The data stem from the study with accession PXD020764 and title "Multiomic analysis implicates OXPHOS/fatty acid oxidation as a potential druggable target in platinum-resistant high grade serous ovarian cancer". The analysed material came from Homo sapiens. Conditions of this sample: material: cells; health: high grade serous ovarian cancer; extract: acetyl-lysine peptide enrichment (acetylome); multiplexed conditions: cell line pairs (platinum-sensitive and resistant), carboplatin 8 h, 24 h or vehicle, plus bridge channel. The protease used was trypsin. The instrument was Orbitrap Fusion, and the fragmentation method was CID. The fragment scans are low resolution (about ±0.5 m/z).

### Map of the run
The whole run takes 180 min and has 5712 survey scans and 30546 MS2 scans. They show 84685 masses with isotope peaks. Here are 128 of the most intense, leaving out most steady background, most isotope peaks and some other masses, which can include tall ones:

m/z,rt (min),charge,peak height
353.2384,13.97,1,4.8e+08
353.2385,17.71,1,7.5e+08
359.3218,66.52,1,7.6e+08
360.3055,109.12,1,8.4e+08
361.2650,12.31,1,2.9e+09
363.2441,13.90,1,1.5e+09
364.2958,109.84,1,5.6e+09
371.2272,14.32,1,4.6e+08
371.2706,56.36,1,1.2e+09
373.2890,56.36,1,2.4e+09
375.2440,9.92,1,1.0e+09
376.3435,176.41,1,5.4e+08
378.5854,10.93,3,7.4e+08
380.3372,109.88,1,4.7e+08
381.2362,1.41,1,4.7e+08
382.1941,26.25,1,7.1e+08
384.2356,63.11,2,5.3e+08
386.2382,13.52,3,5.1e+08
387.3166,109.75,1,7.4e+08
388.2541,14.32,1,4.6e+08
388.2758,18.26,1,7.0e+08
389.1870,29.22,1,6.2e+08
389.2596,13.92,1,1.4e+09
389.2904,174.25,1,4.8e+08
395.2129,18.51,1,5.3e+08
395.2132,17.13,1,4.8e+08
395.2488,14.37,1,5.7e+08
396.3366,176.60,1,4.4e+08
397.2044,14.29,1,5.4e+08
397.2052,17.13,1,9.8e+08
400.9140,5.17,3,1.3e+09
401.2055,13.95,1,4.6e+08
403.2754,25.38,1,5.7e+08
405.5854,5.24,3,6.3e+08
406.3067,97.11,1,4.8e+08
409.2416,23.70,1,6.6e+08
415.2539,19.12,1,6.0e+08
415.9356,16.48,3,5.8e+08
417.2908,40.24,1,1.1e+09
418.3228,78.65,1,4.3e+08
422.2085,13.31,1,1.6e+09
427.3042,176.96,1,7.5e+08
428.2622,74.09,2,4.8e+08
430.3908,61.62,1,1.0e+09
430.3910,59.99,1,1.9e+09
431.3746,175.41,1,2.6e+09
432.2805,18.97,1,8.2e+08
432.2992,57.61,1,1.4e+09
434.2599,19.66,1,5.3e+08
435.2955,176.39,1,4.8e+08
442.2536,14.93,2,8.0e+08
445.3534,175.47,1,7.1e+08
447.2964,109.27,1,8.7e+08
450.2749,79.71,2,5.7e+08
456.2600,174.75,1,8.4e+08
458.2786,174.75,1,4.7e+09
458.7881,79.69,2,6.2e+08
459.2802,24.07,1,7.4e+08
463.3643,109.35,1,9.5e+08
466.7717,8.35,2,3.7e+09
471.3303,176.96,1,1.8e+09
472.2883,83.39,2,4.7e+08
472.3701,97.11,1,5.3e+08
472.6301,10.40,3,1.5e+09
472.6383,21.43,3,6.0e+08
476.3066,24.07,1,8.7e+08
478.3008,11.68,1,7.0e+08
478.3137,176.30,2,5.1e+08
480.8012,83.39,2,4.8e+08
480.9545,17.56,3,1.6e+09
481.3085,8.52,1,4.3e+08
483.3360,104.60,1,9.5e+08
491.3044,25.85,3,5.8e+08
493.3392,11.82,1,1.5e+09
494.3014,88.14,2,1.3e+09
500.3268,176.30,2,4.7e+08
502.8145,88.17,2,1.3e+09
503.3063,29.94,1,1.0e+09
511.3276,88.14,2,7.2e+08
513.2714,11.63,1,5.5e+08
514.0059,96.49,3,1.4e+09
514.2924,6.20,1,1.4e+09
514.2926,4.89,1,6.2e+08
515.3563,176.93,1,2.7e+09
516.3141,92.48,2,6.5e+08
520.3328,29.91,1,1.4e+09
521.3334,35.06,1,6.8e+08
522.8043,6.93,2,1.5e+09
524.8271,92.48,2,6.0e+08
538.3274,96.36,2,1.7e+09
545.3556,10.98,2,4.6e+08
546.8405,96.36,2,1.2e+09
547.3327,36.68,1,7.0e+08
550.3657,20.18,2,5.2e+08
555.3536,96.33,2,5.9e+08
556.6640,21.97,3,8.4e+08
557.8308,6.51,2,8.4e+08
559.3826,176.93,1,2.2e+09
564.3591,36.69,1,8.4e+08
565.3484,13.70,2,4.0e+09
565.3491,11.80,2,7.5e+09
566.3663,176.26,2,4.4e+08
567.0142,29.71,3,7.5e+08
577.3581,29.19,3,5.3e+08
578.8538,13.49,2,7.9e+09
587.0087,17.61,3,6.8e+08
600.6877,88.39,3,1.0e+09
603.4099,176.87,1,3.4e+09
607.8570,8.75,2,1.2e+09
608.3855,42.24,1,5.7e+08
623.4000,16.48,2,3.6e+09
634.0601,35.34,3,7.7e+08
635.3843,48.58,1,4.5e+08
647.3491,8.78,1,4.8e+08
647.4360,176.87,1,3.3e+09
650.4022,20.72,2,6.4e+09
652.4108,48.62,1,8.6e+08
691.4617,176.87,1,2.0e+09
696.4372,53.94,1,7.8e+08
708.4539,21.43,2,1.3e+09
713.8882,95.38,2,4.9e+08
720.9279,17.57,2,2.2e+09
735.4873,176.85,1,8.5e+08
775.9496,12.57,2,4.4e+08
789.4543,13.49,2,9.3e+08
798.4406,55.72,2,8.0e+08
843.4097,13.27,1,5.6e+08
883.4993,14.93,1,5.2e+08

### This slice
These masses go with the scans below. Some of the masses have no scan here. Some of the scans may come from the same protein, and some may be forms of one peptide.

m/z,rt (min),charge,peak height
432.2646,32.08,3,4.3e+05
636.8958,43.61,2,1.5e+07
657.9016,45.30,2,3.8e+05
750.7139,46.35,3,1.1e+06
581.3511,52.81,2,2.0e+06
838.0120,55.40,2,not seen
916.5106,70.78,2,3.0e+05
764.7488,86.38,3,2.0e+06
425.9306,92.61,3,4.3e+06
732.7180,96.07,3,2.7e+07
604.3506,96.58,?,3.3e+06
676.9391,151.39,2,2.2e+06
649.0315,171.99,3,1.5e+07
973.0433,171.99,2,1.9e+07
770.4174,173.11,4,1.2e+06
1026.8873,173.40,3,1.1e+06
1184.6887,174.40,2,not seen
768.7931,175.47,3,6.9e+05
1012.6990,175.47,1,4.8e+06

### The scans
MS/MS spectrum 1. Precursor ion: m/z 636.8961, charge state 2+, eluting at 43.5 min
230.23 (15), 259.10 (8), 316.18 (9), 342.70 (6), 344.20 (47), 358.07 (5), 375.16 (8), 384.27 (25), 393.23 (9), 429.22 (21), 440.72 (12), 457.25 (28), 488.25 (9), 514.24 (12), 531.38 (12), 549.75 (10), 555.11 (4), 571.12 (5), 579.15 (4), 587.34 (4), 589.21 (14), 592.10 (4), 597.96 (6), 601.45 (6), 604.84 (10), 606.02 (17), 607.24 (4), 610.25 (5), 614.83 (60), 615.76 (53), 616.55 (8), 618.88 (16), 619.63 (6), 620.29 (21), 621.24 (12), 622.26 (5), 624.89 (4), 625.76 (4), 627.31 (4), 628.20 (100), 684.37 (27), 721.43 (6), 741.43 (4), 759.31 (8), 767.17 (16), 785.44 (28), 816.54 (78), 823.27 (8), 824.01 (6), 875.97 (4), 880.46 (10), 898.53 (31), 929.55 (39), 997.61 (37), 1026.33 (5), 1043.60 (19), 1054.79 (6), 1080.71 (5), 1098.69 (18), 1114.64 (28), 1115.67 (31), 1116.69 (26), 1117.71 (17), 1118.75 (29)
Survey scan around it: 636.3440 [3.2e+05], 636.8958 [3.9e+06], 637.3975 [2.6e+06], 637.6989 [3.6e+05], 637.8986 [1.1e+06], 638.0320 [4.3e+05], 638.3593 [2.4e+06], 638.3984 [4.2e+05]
Best hit: (+229.16)-NIGK(+42.01)TLVTR 99%
From: Small ribosomal subunit protein eS1 (RPS3A, P61247)
Annotated peaks:
y2-NH3	259.10
a1	316.18
b4++	342.70
b1	344.20
y3	375.16
b5++	393.23
a2	429.22
b2	457.25
y4	488.25
b3	514.24
y5	589.21
prec-H2O++	628.20
b4	684.37
y6-H2O	741.43
y6	759.31
b5	785.44
y7	816.54
b6-H2O	880.46
b6	898.53
y8	929.55
b7	997.61
b8-H2O	1080.71
b8	1098.69

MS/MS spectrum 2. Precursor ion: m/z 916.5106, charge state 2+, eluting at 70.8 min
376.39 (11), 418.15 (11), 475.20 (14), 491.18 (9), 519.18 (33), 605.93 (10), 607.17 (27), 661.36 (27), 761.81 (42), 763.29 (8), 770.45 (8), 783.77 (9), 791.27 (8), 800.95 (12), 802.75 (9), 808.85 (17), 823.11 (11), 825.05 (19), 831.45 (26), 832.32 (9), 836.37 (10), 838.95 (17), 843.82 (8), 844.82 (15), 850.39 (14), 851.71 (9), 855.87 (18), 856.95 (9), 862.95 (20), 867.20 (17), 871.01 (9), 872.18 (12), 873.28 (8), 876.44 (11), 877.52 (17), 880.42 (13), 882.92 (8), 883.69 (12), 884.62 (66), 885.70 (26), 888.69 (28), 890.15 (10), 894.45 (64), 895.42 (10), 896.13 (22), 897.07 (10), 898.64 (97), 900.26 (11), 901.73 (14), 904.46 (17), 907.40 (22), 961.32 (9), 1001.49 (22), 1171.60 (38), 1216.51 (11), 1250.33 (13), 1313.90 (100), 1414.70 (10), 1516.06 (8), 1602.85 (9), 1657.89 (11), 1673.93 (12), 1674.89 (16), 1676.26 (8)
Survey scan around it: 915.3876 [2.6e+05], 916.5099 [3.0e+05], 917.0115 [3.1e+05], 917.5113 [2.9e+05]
Best hit: (+229.16)-STTPGGTGIK(+42.01)PFLER 99%
From: Anillin (ANLN, Q9NQW6)
Annotated peaks:
b2	418.15
a3	491.18
b3	519.18
y5	661.36
y6 or b7	831.45
prec-H2O++	907.40
b9 or y8	1001.49
b10	1171.60
y11	1216.51
y12	1313.90
y13	1414.70
b14	1657.89

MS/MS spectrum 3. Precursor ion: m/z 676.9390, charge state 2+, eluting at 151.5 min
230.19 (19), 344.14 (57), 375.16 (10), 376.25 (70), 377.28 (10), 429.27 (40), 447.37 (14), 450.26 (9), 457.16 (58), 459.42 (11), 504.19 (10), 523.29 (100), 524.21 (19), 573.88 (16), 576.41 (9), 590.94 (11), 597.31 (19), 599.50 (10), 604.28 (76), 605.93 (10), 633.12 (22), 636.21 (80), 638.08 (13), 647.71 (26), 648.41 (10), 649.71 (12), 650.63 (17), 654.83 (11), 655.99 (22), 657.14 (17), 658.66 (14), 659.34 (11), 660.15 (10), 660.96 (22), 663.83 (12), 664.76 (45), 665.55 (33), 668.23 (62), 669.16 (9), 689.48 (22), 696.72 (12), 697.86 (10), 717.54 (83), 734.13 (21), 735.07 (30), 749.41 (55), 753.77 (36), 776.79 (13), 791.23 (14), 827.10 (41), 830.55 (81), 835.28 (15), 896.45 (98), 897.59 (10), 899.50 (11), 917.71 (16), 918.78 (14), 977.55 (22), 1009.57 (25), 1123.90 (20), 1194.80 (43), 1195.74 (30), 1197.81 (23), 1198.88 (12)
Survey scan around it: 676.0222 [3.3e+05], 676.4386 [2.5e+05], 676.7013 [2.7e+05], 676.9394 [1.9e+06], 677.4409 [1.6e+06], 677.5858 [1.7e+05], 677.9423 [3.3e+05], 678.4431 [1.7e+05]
Best hit: (+229.16)-NIFLLFK(+229.16) 99%
From: Double-stranded RNA-specific adenosine deaminase (ADAR, P55265)
Annotated peaks:
b1	344.14
y4++	375.16
y1	376.25
y1 iso1	377.28
a2	429.27
b2	457.16
y2	523.29
y2 iso1	524.21
a3	576.41
b3	604.28
y3	636.21
prec-H2O++	668.23
y4	749.41
b5	830.55
y5	896.45
y5 iso1	897.59
b6	977.55
y6	1009.57

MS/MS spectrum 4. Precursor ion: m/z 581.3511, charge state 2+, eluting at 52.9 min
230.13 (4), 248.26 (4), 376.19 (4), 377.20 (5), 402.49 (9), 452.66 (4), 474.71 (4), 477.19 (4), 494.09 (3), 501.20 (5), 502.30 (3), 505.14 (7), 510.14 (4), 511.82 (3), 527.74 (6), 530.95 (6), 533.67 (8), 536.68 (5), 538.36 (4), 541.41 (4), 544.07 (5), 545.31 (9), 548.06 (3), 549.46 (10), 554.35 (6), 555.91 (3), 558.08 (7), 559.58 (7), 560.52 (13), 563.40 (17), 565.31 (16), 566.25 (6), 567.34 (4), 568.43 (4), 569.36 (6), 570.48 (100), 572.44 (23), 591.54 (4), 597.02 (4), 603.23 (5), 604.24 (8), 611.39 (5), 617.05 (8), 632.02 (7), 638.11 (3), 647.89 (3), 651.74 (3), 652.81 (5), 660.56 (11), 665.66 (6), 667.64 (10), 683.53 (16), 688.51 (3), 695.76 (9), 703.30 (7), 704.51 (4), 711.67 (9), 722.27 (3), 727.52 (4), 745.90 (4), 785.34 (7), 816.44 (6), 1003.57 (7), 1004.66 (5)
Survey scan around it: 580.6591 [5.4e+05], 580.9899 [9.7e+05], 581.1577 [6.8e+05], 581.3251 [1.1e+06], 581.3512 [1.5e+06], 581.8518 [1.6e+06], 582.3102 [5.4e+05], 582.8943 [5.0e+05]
Best hit: (+229.16)-FQVVINGR 55%
From: Double-stranded RNA-specific adenosine deaminase (ADAR, P55265), if the peptide is right
Annotated peaks:
b1	377.20
a2	477.19
b2	505.14
prec-H2O++	572.44
b3	604.24
b4	703.30
y7	785.34
b5	816.44

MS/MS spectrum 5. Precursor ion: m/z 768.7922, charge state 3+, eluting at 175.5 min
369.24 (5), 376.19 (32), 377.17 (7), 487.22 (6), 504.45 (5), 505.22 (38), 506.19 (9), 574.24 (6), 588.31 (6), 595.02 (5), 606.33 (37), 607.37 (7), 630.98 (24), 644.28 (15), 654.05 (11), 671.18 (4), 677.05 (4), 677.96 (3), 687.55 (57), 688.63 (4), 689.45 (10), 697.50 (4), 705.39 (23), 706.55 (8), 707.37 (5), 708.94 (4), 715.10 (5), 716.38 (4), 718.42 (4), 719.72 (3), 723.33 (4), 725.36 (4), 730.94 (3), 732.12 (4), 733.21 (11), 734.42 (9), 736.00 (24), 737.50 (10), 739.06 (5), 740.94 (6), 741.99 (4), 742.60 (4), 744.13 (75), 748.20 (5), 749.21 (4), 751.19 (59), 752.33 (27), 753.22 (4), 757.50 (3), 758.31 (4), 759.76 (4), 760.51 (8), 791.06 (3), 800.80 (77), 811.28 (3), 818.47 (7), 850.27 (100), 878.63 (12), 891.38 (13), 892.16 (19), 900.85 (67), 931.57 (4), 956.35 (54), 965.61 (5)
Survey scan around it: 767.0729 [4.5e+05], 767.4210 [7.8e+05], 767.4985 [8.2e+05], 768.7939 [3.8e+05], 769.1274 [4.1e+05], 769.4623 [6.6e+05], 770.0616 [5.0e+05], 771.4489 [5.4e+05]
Best hit: (+229.16)-YIPDAMNLILLLVTEK(+229.16) 99%
From: Leucine-rich PPR motif-containing protein, mitochondrial (LRPPRC, P42704)
Annotated peaks:
y1	376.19
y1 iso1	377.17
y2-H2O	487.22
y2	505.22
b8++	574.24
y3-H2O	588.31
y3	606.33
y3 iso1	607.37
b9++	630.98
b10++	687.55
y4	705.39
y4 iso1	706.55
b4	718.42
b11++	744.13
b12++	800.80
y5	818.47
b13++	850.27
b14++	900.85
y6	931.57
y15++	956.35

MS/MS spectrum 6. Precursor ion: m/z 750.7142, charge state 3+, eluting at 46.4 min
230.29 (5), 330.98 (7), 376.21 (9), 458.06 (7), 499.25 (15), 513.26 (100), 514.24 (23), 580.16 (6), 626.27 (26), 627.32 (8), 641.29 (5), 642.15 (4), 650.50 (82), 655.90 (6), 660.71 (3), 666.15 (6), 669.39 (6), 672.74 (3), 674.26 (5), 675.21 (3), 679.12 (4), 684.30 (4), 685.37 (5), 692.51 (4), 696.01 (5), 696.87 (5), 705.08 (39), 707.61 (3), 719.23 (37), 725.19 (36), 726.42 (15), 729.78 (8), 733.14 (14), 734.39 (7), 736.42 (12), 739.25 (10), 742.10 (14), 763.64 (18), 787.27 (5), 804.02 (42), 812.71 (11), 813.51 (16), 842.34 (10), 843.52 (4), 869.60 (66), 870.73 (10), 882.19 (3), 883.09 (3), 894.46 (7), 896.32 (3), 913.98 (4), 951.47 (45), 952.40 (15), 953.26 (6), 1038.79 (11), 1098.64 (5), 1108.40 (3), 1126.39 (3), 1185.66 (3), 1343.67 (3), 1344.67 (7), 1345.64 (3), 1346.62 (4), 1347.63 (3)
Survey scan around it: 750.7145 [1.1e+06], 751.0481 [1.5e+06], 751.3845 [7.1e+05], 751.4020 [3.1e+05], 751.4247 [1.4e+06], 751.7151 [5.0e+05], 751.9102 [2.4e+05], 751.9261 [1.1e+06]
Best hit: (+229.16)-TPAPEPEPC(+57.02)EASELPAK(+42.01)R 99%
From: Cip1-interacting zinc finger protein (CIZ1, Q9ULV3)
Annotated peaks:
b1	330.98
b3	499.25
y4	513.26
y4 iso1	514.24
y5	626.27
y5 iso1	627.32
y11++	650.50
b10++	669.39
b11++	705.08
b5	725.19
b12-H2O++	739.25
y13++	763.64
b13-H2O++	804.02
b13++	812.71
y7	842.34
y7 iso1	843.52
b14++	869.60
y8-NH3	896.32
b7	951.47
b7 iso1	952.40
b17++	1038.79

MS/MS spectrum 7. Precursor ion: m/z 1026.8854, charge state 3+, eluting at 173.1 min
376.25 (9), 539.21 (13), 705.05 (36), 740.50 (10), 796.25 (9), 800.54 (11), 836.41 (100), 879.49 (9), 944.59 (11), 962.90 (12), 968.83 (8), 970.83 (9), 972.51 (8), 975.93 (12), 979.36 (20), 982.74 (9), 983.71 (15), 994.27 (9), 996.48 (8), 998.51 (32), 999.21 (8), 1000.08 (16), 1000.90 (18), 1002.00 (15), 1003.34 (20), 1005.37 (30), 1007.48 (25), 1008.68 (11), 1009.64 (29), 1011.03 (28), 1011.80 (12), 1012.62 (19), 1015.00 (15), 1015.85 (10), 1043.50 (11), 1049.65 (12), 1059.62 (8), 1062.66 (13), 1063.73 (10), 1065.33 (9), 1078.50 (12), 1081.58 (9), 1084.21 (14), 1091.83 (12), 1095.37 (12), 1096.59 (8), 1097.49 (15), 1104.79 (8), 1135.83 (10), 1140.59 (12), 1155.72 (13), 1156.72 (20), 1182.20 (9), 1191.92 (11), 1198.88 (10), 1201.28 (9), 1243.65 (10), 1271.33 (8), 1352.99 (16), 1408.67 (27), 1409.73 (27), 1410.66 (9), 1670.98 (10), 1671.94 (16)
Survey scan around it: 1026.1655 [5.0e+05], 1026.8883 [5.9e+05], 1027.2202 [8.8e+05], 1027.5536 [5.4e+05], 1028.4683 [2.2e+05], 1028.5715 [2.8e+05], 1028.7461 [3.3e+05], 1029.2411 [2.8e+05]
Best hit: (+229.16)-LFLIYYISTQQAPSEADLEQYK(+229.16) 90%
From: Sec1 family domain-containing protein 1 (SCFD1, Q8WVM8)
Annotated peaks:
y1	376.25
y2	539.21
y10++	705.05
y11++	740.50
y4	796.25
b11++	800.54
b12++	836.41
b5	879.49
y15++	962.90
b15-H2O++	983.71
y6-NH3	1007.48
y6-NH3 iso1	1008.68
y7-NH3	1078.50
y7	1095.37
b7	1155.72
y18++	1182.20
y10	1408.67
y10 iso1	1409.73
b12	1670.98

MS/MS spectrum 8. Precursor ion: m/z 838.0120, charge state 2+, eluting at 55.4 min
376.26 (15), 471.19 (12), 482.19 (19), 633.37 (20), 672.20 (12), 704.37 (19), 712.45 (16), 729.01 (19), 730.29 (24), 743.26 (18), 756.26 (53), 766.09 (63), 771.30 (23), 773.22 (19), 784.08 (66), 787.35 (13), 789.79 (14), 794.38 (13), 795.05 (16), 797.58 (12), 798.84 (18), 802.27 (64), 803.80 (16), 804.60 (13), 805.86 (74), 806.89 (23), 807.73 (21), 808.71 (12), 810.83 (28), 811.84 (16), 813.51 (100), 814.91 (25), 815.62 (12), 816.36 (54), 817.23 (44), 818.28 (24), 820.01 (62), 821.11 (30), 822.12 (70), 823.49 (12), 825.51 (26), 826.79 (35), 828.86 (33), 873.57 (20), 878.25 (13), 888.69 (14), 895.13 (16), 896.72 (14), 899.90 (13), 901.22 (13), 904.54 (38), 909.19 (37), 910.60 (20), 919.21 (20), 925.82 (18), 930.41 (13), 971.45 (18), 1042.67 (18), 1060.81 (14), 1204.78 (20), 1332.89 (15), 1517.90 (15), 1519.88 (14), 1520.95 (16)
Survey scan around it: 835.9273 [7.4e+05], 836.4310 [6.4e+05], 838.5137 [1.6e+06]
Best hit: (+229.16)-LQGSGVSLASK(+42.01)K(+229.16) 90%
From: Neuroblast differentiation-associated protein AHNAK (AHNAK, Q09666)
Annotated peaks:
y1	376.26
b2	471.19
y3	633.37
b5	672.20
y4	704.37
b6	771.30
prec-H2O++	828.86
y6	904.54
b8	971.45
b9 or y8-H2O	1042.67
y8	1060.81
y10	1204.78
y11	1332.89

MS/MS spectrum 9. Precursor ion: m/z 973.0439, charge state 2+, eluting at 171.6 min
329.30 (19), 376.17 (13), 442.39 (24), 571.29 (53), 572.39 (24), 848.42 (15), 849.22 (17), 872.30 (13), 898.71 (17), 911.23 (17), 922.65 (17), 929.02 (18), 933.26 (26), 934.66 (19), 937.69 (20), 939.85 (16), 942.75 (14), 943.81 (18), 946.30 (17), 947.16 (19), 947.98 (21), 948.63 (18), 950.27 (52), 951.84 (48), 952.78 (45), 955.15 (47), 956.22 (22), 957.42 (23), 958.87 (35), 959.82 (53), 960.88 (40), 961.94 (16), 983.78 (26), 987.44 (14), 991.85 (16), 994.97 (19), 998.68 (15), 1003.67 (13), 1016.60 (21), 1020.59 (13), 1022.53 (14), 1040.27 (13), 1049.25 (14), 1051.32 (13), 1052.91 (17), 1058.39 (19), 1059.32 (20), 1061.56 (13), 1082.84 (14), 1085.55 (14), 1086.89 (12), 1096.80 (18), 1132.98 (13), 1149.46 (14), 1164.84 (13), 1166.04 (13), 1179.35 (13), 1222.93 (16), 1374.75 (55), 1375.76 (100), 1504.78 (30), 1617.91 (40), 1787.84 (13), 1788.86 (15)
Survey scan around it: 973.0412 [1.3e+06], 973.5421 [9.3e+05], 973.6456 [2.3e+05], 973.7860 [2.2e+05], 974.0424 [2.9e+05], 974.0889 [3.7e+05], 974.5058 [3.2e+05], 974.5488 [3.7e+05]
Best hit: (+229.16)-VIEPQYFGLAYLFR 90%
From: Leucine-rich PPR motif-containing protein, mitochondrial (LRPPRC, P42704)
Annotated peaks:
b1	329.30
b2	442.39
b3	571.29
b3 iso1	572.39
y11	1374.75

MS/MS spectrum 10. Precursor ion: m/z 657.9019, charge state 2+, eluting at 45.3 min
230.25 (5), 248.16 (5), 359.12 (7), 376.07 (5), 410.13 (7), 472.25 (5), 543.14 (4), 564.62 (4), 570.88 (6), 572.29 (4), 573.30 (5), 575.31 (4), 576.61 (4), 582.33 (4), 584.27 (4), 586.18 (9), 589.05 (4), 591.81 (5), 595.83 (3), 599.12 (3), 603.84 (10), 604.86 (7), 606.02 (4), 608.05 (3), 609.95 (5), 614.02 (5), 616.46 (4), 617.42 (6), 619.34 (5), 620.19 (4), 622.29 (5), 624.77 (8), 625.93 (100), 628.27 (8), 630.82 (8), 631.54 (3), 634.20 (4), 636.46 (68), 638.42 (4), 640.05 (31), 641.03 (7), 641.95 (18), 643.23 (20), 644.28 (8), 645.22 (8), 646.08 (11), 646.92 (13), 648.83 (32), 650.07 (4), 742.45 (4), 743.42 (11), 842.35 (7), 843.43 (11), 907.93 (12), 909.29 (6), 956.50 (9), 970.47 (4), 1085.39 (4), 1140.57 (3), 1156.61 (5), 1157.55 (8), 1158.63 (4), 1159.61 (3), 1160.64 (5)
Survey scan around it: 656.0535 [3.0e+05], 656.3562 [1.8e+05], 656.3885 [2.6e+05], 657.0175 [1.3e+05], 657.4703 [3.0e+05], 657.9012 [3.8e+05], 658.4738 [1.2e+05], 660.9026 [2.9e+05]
Best hit: (+229.16)-ELTAVVQK(+42.01)R 99%
From: Small ribosomal subunit protein uS3 (RPS3, P23396)
Annotated peaks:
b1	359.12
b2	472.25
y4	572.29
b3	573.30
b4	644.28
prec-H2O++	648.83
y6	742.45
b5	743.42
b6	842.35
y7	843.43
y8	956.50
b7	970.47
b8	1140.57

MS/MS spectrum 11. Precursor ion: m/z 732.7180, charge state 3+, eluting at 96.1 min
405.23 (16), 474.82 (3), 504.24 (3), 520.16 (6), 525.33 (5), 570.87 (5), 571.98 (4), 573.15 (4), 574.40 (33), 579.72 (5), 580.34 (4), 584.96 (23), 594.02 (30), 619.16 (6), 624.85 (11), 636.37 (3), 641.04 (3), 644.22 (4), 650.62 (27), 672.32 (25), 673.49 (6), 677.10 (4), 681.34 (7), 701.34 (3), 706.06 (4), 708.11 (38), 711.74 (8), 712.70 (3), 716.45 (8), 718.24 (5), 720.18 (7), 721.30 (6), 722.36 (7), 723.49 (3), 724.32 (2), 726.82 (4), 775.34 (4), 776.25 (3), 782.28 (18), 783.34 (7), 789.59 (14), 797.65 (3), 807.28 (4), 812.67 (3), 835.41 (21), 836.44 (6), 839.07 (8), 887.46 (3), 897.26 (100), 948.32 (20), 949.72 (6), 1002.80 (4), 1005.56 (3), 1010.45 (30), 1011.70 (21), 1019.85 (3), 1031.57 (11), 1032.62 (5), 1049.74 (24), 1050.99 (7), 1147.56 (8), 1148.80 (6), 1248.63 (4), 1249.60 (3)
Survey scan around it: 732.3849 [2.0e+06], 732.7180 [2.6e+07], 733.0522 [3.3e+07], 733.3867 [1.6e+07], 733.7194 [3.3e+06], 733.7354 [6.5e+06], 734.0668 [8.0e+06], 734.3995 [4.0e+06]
Best hit: (+229.16)-ETLVYLTHLDYVDTER 99%
From: Exportin-1 (XPO1, O14980)
Annotated peaks:
y3	405.23
y4	520.16
b3	573.15
y9++	574.40
b8-H2O++	584.96
b8++	594.02
y5	619.16
y10++	624.85
b9++	650.62
b4	672.32
b4 iso1	673.49
y11++	681.34
b10++	708.11
y6	782.28
y6 iso1	783.34
b11++	789.59
b5	835.41
b5 iso1	836.44
b12++	839.07
y7	897.26
b6	948.32
y8	1010.45
b7-H2O	1031.57
b7-H2O iso1	1032.62
b7	1049.74
y9	1147.56
y10	1248.63
y10 iso1	1249.60

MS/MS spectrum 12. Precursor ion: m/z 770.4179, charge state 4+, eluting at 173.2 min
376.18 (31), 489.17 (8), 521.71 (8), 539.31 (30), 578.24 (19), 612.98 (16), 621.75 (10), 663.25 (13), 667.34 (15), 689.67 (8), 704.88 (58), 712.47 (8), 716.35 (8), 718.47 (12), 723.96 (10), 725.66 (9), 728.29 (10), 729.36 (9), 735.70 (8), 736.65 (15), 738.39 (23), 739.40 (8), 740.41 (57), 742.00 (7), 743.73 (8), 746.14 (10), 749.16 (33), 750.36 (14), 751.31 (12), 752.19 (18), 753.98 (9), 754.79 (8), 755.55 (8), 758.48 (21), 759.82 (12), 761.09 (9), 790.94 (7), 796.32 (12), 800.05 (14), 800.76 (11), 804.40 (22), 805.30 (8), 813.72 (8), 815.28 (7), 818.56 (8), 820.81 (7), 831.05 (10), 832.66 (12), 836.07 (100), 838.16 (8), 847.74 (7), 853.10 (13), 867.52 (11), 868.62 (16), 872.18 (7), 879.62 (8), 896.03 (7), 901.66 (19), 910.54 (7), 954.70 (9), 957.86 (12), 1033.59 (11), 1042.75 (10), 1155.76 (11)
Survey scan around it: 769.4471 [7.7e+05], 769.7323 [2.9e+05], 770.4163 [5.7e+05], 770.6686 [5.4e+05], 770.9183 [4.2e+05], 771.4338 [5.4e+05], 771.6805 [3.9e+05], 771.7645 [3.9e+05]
Same neutral mass as scan 7, in a different charge state and at about the same time. Recurring here: that scan's b7, b11++, b12++, y1, y2, y4, y10++ and y11++.
Best hit: (+229.16)-LFLIYYISTQQAPSEADLEQYK(+229.16) 99%
From: Sec1 family domain-containing protein 1 (SCFD1, Q8WVM8)
Annotated peaks:
y1	376.18
y2	539.31
y3	667.34
y10++	704.88
b4	716.35
y11++	740.41
y4	796.32
b11++	800.76
y12++	804.40
b12++	836.07
y13++	868.62
b5	879.62
b6	1042.75
b7	1155.76

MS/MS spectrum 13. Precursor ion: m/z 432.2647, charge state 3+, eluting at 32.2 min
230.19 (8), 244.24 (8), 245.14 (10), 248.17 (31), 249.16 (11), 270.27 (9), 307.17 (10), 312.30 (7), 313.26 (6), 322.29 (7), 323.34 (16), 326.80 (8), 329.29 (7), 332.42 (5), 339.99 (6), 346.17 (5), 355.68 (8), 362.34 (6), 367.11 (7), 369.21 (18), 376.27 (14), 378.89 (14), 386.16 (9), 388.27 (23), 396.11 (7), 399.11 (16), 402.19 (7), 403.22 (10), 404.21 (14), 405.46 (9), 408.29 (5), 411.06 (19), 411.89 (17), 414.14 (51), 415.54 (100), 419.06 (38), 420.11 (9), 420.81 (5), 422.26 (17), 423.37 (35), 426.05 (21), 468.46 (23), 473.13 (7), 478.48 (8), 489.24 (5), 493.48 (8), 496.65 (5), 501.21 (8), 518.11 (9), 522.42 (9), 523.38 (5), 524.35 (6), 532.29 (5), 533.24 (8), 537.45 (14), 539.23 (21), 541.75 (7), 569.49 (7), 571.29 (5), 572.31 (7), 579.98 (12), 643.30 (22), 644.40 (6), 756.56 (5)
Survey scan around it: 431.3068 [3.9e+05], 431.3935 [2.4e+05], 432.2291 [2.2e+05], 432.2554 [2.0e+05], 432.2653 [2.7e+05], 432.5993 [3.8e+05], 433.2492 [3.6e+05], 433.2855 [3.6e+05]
Best hit: (+229.16)-TGIAAIAVHGR 99%
From: tRNA-dihydrouridine(20) synthase [NAD(P)+]-like (DUS2, Q9NX74)
Annotated peaks:
y5++	270.27
y6++	326.80
y7++	362.34
y3	369.21
b6++	378.89
b2	388.27
b7++	414.14
y4	468.46
b3	501.21
b9++	532.29
y5	539.23
b4	572.31
b5	643.30
b5 iso1	644.40
b6	756.56

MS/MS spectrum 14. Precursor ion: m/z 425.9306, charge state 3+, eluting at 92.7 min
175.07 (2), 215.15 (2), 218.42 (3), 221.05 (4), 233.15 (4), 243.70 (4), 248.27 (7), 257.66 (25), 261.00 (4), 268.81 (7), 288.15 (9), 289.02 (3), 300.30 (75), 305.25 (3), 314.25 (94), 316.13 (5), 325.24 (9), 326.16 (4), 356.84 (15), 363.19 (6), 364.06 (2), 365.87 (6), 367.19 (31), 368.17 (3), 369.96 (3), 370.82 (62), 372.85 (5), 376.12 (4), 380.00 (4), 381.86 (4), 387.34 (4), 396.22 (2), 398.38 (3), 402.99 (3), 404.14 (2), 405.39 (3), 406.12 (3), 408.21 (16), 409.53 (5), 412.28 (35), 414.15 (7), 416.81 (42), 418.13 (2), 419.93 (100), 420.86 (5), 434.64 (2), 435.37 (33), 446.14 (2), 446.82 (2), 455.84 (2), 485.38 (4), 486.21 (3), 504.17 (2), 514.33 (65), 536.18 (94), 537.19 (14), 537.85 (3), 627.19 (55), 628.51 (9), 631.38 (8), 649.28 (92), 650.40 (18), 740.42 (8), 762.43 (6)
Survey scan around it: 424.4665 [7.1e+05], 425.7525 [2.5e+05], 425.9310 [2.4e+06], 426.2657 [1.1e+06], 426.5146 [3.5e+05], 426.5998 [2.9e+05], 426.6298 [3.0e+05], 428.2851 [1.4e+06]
Best hit: (+229.16)-HFLLTFIR 99%
From: Plexin-A1 (PLXNA1, Q9UIW2)
Annotated peaks:
y1	175.07
b2++	257.66
y2	288.15
b3++	314.25
y5++	325.24
b1	367.19
b1 iso1	368.17
b4++	370.82
b5-H2O++	412.28
prec-H2O+++	419.93
y3	435.37
b2	514.33
y4	536.18
y4 iso1	537.19
b3	627.19
y5	649.28
y5 iso1	650.40
b4	740.42
y6	762.43

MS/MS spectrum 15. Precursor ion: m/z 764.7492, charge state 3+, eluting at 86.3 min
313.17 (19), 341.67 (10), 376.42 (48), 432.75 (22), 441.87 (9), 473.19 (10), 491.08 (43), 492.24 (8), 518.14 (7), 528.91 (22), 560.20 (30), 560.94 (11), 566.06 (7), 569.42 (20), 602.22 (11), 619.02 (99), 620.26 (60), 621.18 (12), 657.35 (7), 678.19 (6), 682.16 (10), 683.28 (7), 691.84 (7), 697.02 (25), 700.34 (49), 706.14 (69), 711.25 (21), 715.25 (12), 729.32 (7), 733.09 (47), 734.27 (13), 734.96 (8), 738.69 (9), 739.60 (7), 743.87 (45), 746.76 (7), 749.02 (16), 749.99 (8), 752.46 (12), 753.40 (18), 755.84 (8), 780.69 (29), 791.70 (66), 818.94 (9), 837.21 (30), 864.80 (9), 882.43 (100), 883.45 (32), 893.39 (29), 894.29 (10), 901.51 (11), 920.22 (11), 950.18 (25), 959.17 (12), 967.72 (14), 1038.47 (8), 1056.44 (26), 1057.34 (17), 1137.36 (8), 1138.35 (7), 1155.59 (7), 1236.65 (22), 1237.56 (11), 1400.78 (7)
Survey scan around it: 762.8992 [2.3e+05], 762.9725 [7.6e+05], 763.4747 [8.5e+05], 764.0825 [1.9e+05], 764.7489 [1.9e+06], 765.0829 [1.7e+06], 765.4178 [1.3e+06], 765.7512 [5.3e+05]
Best hit: (+229.16)-APNK(+42.01)SLPSAVYC(+57.02)IEDK(+229.16) 99%
From: U4/U6.U5 tri-snRNP-associated protein 1 (SART1, O43290)
Annotated peaks:
b4++	341.67
b6++	441.87
y2-H2O	473.19
y2	491.08
y2 iso1	492.24
y6++	528.91
b9-H2O++	560.20
b9++	569.42
y3-H2O	602.22
b10++	619.02
y3	620.26
y3 iso1	621.18
y9++	657.35
y10-H2O++	697.02
b11++	700.34
y10++	706.14
y4-H2O	715.25
y11-H2O++	753.40
b12++	780.69
b13++	837.21
b6	882.43
b6 iso1	883.45
y5	893.39
y5 iso1	894.29
b14++	901.51
b15++	959.17
y6-H2O	1038.47
y6	1056.44
y6 iso1	1057.34
y7	1155.59
b10	1236.65
b10 iso1	1237.56

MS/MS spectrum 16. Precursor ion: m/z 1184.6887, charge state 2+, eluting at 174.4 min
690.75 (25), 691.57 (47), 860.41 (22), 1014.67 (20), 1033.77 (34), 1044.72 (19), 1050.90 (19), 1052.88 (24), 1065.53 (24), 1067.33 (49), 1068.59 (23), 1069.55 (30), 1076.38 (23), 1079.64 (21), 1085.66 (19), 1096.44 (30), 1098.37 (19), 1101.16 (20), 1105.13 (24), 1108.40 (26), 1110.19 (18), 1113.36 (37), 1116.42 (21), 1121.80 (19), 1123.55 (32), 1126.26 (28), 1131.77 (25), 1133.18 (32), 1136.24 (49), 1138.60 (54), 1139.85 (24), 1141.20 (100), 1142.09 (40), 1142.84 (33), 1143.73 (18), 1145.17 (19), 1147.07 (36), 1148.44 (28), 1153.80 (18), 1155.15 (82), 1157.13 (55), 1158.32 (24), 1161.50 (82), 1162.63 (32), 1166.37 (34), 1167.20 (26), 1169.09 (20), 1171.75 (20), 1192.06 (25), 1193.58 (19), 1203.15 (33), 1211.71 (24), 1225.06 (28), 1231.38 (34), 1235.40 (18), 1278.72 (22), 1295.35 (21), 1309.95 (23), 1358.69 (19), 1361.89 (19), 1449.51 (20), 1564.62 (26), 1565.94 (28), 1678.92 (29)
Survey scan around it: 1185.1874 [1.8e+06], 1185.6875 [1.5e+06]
Best hit: (+229.16)-LFVTGLFSLNQDIPAFK(+229.16) 90%
From: Exportin-1 (XPO1, O14980)
Annotated peaks:
y4	691.57
b6	860.41
y8	1161.50
y8 iso1	1162.63
y10	1361.89
y13	1678.92

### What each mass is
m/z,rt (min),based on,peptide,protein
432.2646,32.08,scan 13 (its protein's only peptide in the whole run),(+229.16)-TGIAAIAVHGR,DUS2 (rests on one peptide)
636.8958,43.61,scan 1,(+229.16)-NIGK(+42.01)TLVTR,RPS3A
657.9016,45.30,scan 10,(+229.16)-ELTAVVQK(+42.01)R,RPS3
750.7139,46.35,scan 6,(+229.16)-TPAPEPEPC(+57.02)EASELPAK(+42.01)R,CIZ1
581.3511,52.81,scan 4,(+229.16)-FQVVINGR (uncertain),"ADAR, if the peptide is right"
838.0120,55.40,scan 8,(+229.16)-LQGSGVSLASK(+42.01)K(+229.16),AHNAK
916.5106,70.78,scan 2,(+229.16)-STTPGGTGIK(+42.01)PFLER,ANLN
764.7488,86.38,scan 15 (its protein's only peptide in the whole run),(+229.16)-APNK(+42.01)SLPSAVYC(+57.02)IEDK(+229.16),SART1 (rests on one peptide)
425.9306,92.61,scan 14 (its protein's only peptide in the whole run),(+229.16)-HFLLTFIR,PLXNA1 (rests on one peptide)
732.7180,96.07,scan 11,(+229.16)-ETLVYLTHLDYVDTER,XPO1
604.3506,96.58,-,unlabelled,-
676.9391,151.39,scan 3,(+229.16)-NIFLLFK(+229.16),ADAR
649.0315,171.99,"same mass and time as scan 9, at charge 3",(+229.16)-VIEPQYFGLAYLFR,LRPPRC
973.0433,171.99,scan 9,(+229.16)-VIEPQYFGLAYLFR,LRPPRC
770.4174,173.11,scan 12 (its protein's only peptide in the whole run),(+229.16)-LFLIYYISTQQAPSEADLEQYK(+229.16),SCFD1 (rests on one peptide)
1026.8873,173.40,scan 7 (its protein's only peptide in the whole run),(+229.16)-LFLIYYISTQQAPSEADLEQYK(+229.16),SCFD1 (rests on one peptide)
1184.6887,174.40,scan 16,(+229.16)-LFVTGLFSLNQDIPAFK(+229.16),XPO1
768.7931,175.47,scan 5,(+229.16)-YIPDAMNLILLLVTEK(+229.16),LRPPRC
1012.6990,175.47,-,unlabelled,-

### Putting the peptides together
- Scans 5 and 9: 2 peptides of Leucine-rich PPR motif-containing protein, mitochondrial (LRPPRC, P42704). These scans cover residues 334-349 and 1210-1223 of its 1394 residues.
- Scans 11 and 16: 2 peptides of Exportin-1 (XPO1, O14980). These scans cover residues 459-474 and 996-1012 of its 1071 residues.